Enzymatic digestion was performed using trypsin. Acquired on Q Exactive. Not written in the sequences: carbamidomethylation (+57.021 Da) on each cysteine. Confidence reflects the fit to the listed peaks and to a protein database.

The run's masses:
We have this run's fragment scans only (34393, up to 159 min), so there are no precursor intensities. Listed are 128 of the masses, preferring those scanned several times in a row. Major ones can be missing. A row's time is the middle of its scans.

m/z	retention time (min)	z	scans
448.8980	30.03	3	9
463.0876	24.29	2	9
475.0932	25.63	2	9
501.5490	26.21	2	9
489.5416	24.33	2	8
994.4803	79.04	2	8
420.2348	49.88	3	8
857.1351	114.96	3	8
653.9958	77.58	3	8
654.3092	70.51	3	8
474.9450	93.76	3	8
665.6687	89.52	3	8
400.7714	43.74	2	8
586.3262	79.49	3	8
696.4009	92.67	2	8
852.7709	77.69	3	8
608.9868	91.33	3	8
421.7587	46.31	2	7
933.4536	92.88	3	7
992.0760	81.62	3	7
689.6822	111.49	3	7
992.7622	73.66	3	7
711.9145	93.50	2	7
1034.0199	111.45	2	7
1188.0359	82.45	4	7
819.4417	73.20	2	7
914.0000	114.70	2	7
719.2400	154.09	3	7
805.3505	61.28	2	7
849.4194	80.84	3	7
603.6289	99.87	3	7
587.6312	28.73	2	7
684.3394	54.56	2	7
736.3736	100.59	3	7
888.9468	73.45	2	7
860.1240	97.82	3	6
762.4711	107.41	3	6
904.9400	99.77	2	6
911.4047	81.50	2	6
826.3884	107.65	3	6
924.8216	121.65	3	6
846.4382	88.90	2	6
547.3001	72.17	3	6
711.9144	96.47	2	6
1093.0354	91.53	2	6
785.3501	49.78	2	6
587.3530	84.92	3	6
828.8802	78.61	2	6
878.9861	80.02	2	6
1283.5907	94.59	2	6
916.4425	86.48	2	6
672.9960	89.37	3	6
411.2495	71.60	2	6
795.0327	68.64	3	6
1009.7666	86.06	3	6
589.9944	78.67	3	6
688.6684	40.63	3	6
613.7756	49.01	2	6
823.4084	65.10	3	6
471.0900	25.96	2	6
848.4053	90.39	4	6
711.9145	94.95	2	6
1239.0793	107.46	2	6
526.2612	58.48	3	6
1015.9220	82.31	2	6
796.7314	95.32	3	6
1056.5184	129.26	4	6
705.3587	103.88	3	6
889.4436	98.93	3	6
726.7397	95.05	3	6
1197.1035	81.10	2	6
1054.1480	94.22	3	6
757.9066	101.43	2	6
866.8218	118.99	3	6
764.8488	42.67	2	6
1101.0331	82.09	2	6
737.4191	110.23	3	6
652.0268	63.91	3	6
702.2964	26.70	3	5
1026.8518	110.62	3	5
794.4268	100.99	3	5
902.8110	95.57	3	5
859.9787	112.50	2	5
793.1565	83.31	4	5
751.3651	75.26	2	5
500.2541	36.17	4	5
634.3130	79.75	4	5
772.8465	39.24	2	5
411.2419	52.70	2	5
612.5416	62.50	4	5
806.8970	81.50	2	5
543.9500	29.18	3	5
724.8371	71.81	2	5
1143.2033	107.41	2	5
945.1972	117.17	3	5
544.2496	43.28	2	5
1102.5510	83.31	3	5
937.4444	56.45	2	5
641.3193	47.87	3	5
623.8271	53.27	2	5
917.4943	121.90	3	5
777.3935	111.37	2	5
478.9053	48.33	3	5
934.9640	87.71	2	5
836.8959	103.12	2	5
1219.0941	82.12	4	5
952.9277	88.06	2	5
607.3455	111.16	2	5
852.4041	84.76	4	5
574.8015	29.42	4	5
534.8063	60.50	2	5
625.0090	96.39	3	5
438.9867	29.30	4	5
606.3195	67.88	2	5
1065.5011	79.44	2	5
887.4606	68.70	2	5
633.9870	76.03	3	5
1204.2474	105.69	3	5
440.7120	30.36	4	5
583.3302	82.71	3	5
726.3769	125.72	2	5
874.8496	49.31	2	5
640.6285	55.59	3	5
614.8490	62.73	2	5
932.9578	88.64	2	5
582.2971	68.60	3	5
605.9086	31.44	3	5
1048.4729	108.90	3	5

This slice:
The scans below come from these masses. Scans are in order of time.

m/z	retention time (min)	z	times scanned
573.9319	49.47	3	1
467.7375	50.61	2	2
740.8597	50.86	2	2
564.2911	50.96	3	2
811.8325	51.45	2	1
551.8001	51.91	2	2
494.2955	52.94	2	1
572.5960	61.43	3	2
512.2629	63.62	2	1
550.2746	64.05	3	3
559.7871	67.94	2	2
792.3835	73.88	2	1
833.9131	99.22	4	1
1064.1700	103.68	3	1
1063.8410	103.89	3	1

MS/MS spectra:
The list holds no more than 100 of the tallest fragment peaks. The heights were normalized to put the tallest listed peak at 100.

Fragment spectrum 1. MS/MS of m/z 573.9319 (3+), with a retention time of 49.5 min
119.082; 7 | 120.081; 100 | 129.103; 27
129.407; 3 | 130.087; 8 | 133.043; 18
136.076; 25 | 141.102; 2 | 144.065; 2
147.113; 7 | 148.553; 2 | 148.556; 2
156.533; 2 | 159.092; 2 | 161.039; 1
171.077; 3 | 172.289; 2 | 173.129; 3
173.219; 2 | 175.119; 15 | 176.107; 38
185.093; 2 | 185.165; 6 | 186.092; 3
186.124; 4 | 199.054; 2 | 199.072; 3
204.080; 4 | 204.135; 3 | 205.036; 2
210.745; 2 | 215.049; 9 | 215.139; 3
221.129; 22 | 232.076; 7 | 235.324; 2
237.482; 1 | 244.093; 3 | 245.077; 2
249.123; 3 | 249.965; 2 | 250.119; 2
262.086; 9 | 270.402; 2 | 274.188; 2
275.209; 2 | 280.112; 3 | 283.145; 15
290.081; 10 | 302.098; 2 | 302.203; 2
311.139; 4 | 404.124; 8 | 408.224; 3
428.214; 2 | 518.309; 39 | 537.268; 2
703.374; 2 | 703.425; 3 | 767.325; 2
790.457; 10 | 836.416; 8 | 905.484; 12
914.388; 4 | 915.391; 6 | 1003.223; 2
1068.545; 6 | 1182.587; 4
What each peak is: [(175.119, "y1"), (274.188, "y2"), (518.309, "y4"), (703.425, "y6"), (790.457, "y7"), (905.484, "y8"), (1068.545, "y9"), (1182.587, "y10"), (249.123, "b2"), (221.129, "a2"), (186.124, "int. GK"), (244.093, "int. EN"), (262.086, "int. TC"), (290.081, "int. CE"), (404.124, "int. CEN"), (120.081, "imm(F)"), (133.043, "imm(C(cam))"), (136.076, "imm(Y)")]
Candidate sequences:
  FTCENYDSGKPFVR: 0.99

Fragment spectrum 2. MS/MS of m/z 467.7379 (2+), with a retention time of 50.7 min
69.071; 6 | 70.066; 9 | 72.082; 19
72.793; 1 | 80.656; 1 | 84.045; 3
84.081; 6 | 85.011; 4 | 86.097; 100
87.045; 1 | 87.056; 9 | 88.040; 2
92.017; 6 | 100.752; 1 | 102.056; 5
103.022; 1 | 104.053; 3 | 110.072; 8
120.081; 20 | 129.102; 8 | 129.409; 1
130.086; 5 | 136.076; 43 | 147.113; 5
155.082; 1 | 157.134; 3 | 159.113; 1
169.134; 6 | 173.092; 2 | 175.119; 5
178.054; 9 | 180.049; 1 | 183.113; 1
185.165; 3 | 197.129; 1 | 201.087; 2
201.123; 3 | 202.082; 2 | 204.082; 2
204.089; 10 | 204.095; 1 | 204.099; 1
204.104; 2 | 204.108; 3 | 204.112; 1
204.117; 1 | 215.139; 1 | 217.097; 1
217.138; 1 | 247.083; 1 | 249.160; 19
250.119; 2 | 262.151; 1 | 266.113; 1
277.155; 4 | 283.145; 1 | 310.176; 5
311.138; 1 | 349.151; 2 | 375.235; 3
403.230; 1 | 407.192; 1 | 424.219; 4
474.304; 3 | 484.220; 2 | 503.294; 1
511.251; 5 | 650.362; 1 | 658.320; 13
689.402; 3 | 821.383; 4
What each peak is: [(147.113, "y1"), (310.176, "y2"), (658.320, "y5"), (821.383, "y6"), (277.155, "b2"), (424.219, "b3"), (511.251, "b4"), (129.102, "y1-18"), (130.086, "y1-17"), (407.192, "y3-17"), (249.160, "a2"), (202.082, "int. SN"), (283.145, "int. YF-28"), (311.138, "int. YF"), (349.151, "int. FSN"), (84.081, "imm(K-17)"), (86.097, "imm(L/I)"), (87.056, "imm(N)"), (120.081, "imm(F)"), (136.076, "imm(Y)")]
Candidate sequences:
  IYFSNYK: 0.99

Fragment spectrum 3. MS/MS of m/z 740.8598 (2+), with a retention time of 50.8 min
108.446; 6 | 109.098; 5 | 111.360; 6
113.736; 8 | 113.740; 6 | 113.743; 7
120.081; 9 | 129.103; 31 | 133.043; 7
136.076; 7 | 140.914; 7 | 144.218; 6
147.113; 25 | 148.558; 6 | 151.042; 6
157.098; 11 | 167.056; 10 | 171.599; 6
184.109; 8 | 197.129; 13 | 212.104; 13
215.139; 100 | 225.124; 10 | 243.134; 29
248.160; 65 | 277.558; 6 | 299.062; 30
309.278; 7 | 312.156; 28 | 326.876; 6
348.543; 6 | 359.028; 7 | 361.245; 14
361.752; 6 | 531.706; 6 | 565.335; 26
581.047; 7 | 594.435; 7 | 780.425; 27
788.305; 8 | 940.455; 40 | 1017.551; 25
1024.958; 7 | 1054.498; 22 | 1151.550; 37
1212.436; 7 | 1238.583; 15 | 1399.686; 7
What each peak is: [(147.113, "y1"), (248.160, "y2"), (361.245, "y3"), (565.335, "y5"), (780.425, "y7"), (940.455, "y8"), (1054.498, "y9"), (1151.550, "y10"), (1238.583, "y11"), (243.134, "b2"), (129.103, "y1-18"), (225.124, "b2-18"), (312.156, "b3-18"), (215.139, "a2"), (184.109, "int. PN-28"), (212.104, "int. PN"), (120.081, "imm(F)"), (133.043, "imm(C(cam))")]
Candidate sequences:
  EISPNCSQGFITK: 0.99

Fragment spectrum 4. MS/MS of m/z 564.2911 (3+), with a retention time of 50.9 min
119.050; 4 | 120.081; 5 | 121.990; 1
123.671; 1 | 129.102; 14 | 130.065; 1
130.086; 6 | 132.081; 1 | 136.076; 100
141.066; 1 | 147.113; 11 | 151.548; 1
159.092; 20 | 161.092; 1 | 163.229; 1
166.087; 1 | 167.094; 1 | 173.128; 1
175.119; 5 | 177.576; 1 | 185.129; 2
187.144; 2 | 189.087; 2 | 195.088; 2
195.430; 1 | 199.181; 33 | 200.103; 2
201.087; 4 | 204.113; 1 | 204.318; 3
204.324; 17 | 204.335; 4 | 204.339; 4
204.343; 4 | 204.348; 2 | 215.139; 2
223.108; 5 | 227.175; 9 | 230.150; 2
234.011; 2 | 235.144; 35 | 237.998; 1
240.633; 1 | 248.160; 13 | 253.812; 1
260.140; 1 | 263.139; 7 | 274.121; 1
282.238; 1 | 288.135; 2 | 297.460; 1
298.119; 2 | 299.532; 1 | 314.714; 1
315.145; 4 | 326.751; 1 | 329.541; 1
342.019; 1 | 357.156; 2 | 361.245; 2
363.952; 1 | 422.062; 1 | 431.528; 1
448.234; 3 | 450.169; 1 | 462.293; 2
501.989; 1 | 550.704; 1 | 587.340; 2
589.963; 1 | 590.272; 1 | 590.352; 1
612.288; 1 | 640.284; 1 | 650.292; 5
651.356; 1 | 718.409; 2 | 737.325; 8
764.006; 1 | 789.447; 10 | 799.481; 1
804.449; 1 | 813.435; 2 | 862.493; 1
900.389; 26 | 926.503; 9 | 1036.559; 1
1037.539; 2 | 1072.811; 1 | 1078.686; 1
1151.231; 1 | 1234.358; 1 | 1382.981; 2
What each peak is: [(147.113, "y1"), (248.160, "y2"), (361.245, "y3"), (462.293, "y4"), (590.352, "y5"), (718.409, "y6"), (789.447, "y7"), (926.503, "y8"), (263.139, "b2"), (129.102, "y1-18"), (130.086, "y1-17"), (230.150, "y2-18"), (1036.559, "y9-18"), (1037.539, "y9-17"), (235.144, "a2"), (161.092, "int. ST-28"), (187.144, "int. TL-28"), (189.087, "int. ST"), (200.103, "int. AQ"), (215.139, "int. TL"), (260.140, "int. TW-28"), (288.135, "int. TW"), (315.145, "int. WQ"), (136.076, "imm(Y)"), (159.092, "imm(W)")]
Candidate sequences:
  VYSTWQHAQQTLTK: 0.99

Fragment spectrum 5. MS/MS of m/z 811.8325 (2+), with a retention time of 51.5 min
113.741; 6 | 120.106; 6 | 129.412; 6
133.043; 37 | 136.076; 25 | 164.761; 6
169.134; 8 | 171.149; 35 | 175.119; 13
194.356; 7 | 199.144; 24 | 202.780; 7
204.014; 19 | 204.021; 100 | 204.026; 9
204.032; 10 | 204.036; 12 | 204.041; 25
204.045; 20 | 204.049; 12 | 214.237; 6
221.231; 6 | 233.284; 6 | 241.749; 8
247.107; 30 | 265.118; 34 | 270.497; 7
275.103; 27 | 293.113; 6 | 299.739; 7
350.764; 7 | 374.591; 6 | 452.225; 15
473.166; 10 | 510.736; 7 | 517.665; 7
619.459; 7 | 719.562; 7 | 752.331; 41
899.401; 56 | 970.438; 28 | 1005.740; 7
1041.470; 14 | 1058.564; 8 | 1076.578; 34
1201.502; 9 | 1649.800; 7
What each peak is: [(175.119, "y1"), (452.225, "y3"), (752.331, "y6"), (899.401, "y7"), (970.438, "y8"), (1041.470, "y9"), (1201.502, "y10"), (293.113, "b2"), (275.103, "b2-18"), (265.118, "a2"), (133.043, "imm(C(cam))"), (136.076, "imm(Y)")]
Candidate sequences:
  EYECAAFGQDNYR: 0.99

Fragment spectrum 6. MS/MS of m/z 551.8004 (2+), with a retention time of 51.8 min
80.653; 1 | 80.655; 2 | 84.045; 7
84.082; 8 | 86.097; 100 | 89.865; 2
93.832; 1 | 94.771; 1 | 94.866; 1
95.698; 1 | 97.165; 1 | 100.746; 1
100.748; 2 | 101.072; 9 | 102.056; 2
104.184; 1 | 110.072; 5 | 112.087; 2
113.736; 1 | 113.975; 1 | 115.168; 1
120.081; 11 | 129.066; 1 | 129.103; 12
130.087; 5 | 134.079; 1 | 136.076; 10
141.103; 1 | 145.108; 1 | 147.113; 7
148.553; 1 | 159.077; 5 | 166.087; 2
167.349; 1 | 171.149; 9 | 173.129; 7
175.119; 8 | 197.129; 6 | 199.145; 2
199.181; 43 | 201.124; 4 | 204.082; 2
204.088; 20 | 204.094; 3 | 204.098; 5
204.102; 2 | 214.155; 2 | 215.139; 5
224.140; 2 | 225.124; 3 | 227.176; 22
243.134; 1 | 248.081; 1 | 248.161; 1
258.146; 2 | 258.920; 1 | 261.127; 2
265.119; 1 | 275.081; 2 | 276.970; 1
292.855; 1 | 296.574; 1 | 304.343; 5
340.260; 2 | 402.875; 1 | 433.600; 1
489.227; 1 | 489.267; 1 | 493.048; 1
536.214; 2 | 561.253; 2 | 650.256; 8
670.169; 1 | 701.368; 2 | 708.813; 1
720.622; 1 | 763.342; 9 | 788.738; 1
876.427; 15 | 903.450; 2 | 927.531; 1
What each peak is: [(147.113, "y1"), (536.214, "y4"), (650.256, "y5"), (763.342, "y6"), (876.427, "y7"), (227.176, "b2"), (340.260, "b3"), (129.103, "y1-18"), (130.087, "y1-17"), (199.181, "a2"), (275.081, "int. NC"), (84.082, "imm(K-17)"), (86.097, "imm(L/I)")]
Candidate sequences:
  IILINCNDK: 0.95

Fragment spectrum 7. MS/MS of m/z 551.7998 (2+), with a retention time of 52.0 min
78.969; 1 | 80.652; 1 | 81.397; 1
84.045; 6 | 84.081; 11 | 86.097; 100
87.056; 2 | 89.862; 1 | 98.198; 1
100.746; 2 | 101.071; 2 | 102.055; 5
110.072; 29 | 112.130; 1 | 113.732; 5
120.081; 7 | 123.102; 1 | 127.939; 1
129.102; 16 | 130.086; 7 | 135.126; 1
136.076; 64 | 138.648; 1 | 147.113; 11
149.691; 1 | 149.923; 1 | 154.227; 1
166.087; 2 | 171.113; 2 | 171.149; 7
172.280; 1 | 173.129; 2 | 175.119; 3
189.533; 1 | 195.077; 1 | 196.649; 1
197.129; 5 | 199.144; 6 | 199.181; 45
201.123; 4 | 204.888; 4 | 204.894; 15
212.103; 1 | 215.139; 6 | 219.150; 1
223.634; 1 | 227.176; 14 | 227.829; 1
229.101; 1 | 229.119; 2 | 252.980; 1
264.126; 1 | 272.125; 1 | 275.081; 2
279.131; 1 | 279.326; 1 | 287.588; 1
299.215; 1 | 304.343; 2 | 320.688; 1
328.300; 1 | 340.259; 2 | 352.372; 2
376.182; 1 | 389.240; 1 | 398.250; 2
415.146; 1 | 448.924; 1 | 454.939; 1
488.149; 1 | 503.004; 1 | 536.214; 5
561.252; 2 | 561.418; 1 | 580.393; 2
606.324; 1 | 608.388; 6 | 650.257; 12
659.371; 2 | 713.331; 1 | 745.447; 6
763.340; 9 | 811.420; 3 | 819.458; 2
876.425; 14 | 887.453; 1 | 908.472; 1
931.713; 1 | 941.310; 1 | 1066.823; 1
The same precursor as scan 6 and at about the same time. Recurring here: scan 6's b2, b3, y1, y4, y5, y6 and y7.
What each peak is: [(147.113, "y1"), (376.182, "y3"), (536.214, "y4"), (650.257, "y5"), (763.340, "y6"), (876.425, "y7"), (227.176, "b2"), (340.259, "b3"), (129.102, "y1-18"), (130.086, "y1-17"), (199.181, "a2"), (275.081, "int. NC"), (84.081, "imm(K-17)"), (86.097, "imm(L/I)"), (87.056, "imm(N)")]
Candidate sequences:
  IILINCNDK: 0.99

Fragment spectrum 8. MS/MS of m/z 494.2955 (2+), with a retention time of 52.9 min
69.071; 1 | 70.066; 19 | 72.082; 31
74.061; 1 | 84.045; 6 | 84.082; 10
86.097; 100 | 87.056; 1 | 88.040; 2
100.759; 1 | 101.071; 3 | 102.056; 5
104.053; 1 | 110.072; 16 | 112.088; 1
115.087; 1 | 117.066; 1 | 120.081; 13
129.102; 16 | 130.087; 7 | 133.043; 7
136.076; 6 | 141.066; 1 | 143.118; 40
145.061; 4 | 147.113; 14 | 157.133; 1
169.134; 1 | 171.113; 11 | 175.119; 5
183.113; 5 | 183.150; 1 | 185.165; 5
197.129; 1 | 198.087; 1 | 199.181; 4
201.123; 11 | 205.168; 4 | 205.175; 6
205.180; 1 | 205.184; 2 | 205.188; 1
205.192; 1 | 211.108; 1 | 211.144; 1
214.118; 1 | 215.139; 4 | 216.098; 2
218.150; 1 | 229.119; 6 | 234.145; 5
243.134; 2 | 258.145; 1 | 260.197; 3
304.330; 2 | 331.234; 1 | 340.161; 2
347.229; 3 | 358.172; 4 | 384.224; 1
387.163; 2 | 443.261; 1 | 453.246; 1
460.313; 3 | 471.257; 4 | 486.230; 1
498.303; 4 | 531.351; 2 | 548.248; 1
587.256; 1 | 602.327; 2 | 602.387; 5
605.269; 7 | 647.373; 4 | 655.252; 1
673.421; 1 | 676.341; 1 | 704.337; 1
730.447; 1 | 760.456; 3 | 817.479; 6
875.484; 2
What each peak is: [(147.113, "y1"), (234.145, "y2"), (347.229, "y3"), (460.313, "y4"), (531.351, "y5"), (602.387, "y6"), (673.421, "y7"), (730.447, "y8"), (817.479, "y9"), (171.113, "b2"), (258.145, "b3"), (129.102, "y1-18"), (130.087, "y1-17"), (143.118, "a2"), (117.066, "int. SG-28"), (145.061, "int. SG"), (183.113, "int. LS-18"), (198.087, "int. SGA-18"), (201.123, "int. LS"), (214.118, "int. AAA"), (216.098, "int. SGA"), (84.082, "imm(K-17)"), (86.097, "imm(L/I)")]
Candidate sequences:
  GLSGAAAIISK: 0.99

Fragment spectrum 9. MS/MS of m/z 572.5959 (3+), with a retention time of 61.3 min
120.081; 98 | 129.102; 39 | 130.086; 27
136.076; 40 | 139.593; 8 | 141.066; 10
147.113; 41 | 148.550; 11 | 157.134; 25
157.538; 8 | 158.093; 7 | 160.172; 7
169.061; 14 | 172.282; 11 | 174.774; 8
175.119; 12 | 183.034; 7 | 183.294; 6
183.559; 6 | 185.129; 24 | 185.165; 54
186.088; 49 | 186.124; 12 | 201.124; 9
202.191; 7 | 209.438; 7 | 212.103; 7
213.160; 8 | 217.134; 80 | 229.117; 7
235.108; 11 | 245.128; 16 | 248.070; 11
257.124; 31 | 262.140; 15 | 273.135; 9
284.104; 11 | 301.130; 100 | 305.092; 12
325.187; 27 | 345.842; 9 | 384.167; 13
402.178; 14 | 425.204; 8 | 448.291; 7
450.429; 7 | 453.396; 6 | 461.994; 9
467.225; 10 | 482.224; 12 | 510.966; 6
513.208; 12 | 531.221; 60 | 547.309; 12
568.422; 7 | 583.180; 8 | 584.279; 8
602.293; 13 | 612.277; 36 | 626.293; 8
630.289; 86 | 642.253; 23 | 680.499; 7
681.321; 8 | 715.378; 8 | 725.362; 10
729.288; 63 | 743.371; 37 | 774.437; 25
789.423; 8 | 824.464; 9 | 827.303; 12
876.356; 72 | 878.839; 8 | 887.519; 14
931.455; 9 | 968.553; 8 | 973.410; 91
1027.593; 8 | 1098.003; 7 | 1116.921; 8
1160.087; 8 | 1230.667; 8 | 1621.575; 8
What each peak is: [(147.113, "y1"), (262.140, "y2"), (425.204, "y3"), (482.224, "y4"), (642.253, "y5"), (729.288, "y6"), (876.356, "y7"), (973.410, "y8"), (301.130, "b2"), (402.178, "b3"), (531.221, "b4"), (630.289, "b5"), (743.371, "b6"), (129.102, "y1-18"), (130.086, "y1-17"), (584.279, "y10-18^2+"), (384.167, "b3-18"), (513.208, "b4-18"), (612.277, "b5-18"), (725.362, "b6-18"), (273.135, "a2"), (602.293, "a5"), (715.378, "a6"), (185.165, "int. VI-28"), (201.124, "int. EV-28"), (213.160, "int. VI"), (217.134, "int. PF-28"), (229.117, "int. EV"), (235.108, "int. FS"), (245.128, "int. PF"), (248.070, "int. SC"), (305.092, "int. SCG"), (467.225, "int. HTEV"), (120.081, "imm(F)"), (136.076, "imm(Y)")]
Candidate sequences:
  YHTEVIPFSCGYDK: 0.99

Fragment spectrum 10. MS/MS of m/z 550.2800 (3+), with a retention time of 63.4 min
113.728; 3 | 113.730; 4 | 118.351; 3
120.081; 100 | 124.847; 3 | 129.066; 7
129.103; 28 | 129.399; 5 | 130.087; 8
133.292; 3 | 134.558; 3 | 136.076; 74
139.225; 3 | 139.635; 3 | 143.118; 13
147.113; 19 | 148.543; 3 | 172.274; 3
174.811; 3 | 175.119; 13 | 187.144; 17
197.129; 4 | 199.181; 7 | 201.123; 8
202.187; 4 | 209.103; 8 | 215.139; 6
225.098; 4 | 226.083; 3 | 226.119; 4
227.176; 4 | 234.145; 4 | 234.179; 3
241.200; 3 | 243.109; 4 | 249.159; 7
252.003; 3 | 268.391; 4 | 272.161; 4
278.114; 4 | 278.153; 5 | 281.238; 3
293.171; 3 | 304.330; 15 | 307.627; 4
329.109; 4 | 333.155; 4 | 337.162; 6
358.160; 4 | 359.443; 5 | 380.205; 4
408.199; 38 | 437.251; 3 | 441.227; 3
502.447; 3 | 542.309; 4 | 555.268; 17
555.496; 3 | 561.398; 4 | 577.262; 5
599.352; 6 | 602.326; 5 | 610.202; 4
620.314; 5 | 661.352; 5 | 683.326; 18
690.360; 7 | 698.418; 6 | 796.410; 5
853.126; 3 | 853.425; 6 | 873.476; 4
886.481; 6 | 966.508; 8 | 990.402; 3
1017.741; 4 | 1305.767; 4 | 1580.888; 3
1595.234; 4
What each peak is: [(147.113, "y1"), (278.153, "y2"), (690.360, "y6"), (853.425, "y7"), (966.508, "y8"), (209.103, "b2"), (337.162, "b4"), (408.199, "b5"), (555.268, "b6"), (683.326, "b7"), (796.410, "b8"), (129.103, "y1-18"), (130.087, "y1-17"), (380.205, "a5"), (129.066, "int. AG"), (243.109, "int. NQ"), (278.114, "int. YN"), (120.081, "imm(F)"), (136.076, "imm(Y)")]
Candidate sequences:
  HAGAAFQLYNQGIMK: 0.99

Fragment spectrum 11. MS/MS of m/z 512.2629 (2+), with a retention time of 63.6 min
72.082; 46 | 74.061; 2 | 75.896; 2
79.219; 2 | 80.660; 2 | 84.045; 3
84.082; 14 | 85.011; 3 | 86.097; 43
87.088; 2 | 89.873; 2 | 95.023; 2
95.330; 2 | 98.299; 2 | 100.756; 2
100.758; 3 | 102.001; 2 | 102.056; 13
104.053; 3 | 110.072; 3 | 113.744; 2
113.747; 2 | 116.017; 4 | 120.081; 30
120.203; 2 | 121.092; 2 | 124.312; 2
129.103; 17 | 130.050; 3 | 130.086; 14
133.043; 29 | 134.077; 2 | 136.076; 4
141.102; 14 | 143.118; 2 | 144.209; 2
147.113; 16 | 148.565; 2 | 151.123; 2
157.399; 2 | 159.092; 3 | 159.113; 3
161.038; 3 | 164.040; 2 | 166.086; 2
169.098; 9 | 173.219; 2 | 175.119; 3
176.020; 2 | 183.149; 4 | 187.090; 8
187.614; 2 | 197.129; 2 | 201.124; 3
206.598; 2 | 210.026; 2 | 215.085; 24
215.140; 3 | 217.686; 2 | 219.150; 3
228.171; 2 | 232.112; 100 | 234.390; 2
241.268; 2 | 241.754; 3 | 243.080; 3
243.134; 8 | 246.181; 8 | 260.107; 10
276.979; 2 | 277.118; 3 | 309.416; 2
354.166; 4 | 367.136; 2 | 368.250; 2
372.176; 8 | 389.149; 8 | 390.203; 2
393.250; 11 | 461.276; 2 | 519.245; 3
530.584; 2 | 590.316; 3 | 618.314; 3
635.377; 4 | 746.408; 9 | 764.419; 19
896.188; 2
What each peak is: [(147.113, "y1"), (246.181, "y2"), (393.250, "y3"), (635.377, "y5"), (764.419, "y6"), (260.107, "b2"), (389.149, "b3"), (129.103, "y1-18"), (130.086, "y1-17"), (228.171, "y2-18"), (746.408, "y6-18"), (133.043, "a1"), (232.112, "a2"), (215.140, "int. EL-28"), (243.134, "int. EL"), (277.118, "int. EF"), (354.166, "int. ELE-18"), (372.176, "int. ELE"), (390.203, "int. LEF"), (519.245, "int. ELEF"), (72.082, "imm(V)"), (84.045, "imm(E-18)"), (84.082, "imm(K-17)"), (86.097, "imm(L/I)"), (102.056, "imm(E)"), (120.081, "imm(F)")]
Candidate sequences:
  CVELEFVK: 0.95

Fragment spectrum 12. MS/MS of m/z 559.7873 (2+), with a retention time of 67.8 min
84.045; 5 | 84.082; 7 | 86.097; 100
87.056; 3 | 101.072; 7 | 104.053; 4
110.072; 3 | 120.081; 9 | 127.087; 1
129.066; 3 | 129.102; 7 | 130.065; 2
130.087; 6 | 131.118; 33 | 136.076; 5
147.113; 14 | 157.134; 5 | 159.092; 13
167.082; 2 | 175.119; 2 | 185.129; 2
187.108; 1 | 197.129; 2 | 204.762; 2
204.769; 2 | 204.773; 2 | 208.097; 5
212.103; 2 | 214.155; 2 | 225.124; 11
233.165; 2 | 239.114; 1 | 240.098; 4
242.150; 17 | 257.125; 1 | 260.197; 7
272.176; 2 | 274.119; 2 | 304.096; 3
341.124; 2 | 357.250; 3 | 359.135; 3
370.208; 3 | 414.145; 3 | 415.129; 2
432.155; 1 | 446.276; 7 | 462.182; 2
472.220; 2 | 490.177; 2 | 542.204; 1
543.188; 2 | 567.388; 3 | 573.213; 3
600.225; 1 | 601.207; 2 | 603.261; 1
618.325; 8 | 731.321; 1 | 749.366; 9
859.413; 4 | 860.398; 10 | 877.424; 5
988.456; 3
What each peak is: [(147.113, "y1"), (260.197, "y2"), (446.276, "y3"), (618.325, "y5"), (749.366, "y6"), (877.424, "y7"), (242.150, "b2"), (370.208, "b3"), (129.102, "y1-18"), (130.087, "y1-17"), (859.413, "y7-18"), (860.398, "y7-17"), (988.456, "y8-17"), (225.124, "b2-17"), (214.155, "a2"), (257.125, "int. QQ"), (304.096, "int. MGD"), (359.135, "int. GDW"), (432.155, "int. QMGD"), (472.220, "int. GDWL"), (490.177, "int. MGDW"), (84.045, "imm(Q-17)"), (84.082, "imm(K-17)"), (86.097, "imm(L/I)"), (101.072, "imm(Q)"), (104.053, "imm(M)"), (159.092, "imm(W)")]
Candidate sequences:
  LQQMGDWLK: 0.99

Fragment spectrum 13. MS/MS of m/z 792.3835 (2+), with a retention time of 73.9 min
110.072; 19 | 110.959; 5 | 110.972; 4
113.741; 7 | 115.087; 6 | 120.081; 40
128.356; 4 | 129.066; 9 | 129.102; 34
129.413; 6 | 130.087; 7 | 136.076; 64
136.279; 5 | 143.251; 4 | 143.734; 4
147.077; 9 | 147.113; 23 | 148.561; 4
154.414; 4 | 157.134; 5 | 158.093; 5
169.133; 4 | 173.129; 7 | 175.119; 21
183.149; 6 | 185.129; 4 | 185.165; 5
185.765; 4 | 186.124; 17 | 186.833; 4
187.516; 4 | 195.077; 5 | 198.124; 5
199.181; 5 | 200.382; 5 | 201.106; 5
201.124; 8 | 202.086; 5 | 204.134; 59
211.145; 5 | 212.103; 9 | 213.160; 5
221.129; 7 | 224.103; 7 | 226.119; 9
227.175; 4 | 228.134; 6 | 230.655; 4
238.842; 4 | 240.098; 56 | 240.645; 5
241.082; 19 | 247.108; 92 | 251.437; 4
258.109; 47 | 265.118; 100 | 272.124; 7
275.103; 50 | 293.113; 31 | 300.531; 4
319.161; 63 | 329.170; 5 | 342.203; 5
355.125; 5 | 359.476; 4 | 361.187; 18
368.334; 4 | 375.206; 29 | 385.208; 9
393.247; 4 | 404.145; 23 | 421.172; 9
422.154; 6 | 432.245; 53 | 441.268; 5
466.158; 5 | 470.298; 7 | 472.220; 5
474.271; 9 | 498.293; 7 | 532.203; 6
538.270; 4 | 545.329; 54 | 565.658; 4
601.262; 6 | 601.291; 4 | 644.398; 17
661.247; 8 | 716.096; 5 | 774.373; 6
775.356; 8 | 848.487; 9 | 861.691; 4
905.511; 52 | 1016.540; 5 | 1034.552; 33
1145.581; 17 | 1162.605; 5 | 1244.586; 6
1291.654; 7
What each peak is: [(147.113, "y1"), (204.134, "y2"), (319.161, "y3"), (432.245, "y4"), (545.329, "y5"), (644.398, "y6"), (848.487, "y8"), (905.511, "y9"), (1034.552, "y10"), (1162.605, "y11"), (1291.654, "y12"), (293.113, "b2"), (422.154, "b3"), (129.102, "y1-18"), (130.087, "y1-17"), (186.124, "y2-18"), (1016.540, "y10-18"), (1145.581, "y11-17"), (275.103, "b2-18"), (404.145, "b3-18"), (532.203, "b4-18"), (661.247, "b5-18"), (265.118, "a2"), (185.165, "int. VL-28"), (199.181, "int. LL-28"), (213.160, "int. VL"), (227.175, "int. LL"), (240.098, "int. EQ-18"), (258.109, "int. EQ"), (342.203, "int. LLD"), (361.187, "int. GGFV"), (421.172, "int. YEQ"), (441.268, "int. VLLD"), (120.081, "imm(F)"), (136.076, "imm(Y)")]
Candidate sequences:
  EYEQEGGFVLLDGK: 0.99

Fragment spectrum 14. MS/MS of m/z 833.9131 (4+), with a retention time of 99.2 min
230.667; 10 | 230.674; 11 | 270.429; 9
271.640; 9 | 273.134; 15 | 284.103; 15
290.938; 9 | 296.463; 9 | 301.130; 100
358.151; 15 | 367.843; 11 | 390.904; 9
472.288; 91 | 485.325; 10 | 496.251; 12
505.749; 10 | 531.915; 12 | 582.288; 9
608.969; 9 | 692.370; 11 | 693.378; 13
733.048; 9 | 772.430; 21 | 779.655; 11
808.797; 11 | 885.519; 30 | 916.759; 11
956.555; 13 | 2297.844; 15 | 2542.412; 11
What each peak is: [(472.288, "y4"), (772.430, "y7"), (885.519, "y8"), (956.555, "y9"), (301.130, "b2"), (358.151, "b3"), (273.134, "a2")]
Candidate sequences:
  YHGLLFSHLEYIGDDLEGDMAAIGKDPVTR: 0.60

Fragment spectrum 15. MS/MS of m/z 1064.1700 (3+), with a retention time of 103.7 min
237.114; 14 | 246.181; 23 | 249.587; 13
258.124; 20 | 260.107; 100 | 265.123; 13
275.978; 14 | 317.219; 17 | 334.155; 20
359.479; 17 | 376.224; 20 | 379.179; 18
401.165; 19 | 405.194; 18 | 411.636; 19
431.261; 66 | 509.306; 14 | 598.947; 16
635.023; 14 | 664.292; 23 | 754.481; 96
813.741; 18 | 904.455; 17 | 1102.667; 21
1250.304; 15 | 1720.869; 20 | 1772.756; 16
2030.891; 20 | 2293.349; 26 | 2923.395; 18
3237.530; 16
What each peak is: [(246.181, "y2"), (317.219, "y3"), (431.261, "y4"), (754.481, "y7"), (1102.667, "y10"), (1720.869, "y16"), (904.455, "y17^2+"), (260.107, "b3"), (664.292, "b6"), (258.124, "int. WA"), (334.155, "int. FW"), (405.194, "int. FWA"), (509.306, "int. PLINA")]
Candidate sequences:
  GAMFWALDLDDFSGSQCGEGKYPLINAVK picked at isotope +1: 0.90

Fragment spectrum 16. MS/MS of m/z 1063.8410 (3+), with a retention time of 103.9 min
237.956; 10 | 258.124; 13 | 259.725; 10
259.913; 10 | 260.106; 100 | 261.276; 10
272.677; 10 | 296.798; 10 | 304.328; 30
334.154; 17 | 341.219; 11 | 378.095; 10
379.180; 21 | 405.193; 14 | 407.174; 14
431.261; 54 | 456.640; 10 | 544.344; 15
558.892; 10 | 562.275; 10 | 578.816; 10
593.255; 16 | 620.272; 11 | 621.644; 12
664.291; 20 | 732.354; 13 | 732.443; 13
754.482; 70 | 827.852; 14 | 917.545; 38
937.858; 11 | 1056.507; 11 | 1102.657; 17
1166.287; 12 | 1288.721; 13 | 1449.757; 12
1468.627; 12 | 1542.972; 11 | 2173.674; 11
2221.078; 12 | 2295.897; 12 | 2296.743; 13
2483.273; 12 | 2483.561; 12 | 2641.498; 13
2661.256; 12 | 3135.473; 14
What each peak is: [(431.261, "y4"), (544.344, "y5"), (272.677, "y5^2+"), (754.482, "y7"), (917.545, "y8"), (1102.657, "y10"), (1288.721, "y12"), (260.106, "b3"), (407.174, "b4"), (593.255, "b5"), (664.291, "b6"), (379.180, "a4"), (258.124, "int. WA"), (334.154, "int. FW"), (341.219, "int. LIN"), (405.193, "int. FWA")]
Candidate sequences:
  GAMFWALDLDDFSGSQCGEGKYPLINAVK: 0.90

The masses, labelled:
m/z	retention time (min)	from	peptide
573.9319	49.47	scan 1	FTCENYDSGKPFVR
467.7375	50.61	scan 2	IYFSNYK
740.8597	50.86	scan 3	EISPNCSQGFITK
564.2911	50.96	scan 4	VYSTWQHAQQTLTK
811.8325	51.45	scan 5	EYECAAFGQDNYR
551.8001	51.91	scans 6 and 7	IILINCNDK
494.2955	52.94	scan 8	GLSGAAAIISK
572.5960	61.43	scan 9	YHTEVIPFSCGYDK
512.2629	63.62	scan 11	CVELEFVK
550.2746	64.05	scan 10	HAGAAFQLYNQGIMK
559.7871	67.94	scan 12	LQQMGDWLK
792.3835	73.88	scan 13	EYEQEGGFVLLDGK
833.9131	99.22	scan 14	YHGLLFSHLEYIGDDLEGDMAAIGKDPVTR (uncertain)
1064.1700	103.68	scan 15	GAMFWALDLDDFSGSQCGEGKYPLINAVK picked at isotope +1
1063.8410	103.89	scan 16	GAMFWALDLDDFSGSQCGEGKYPLINAVK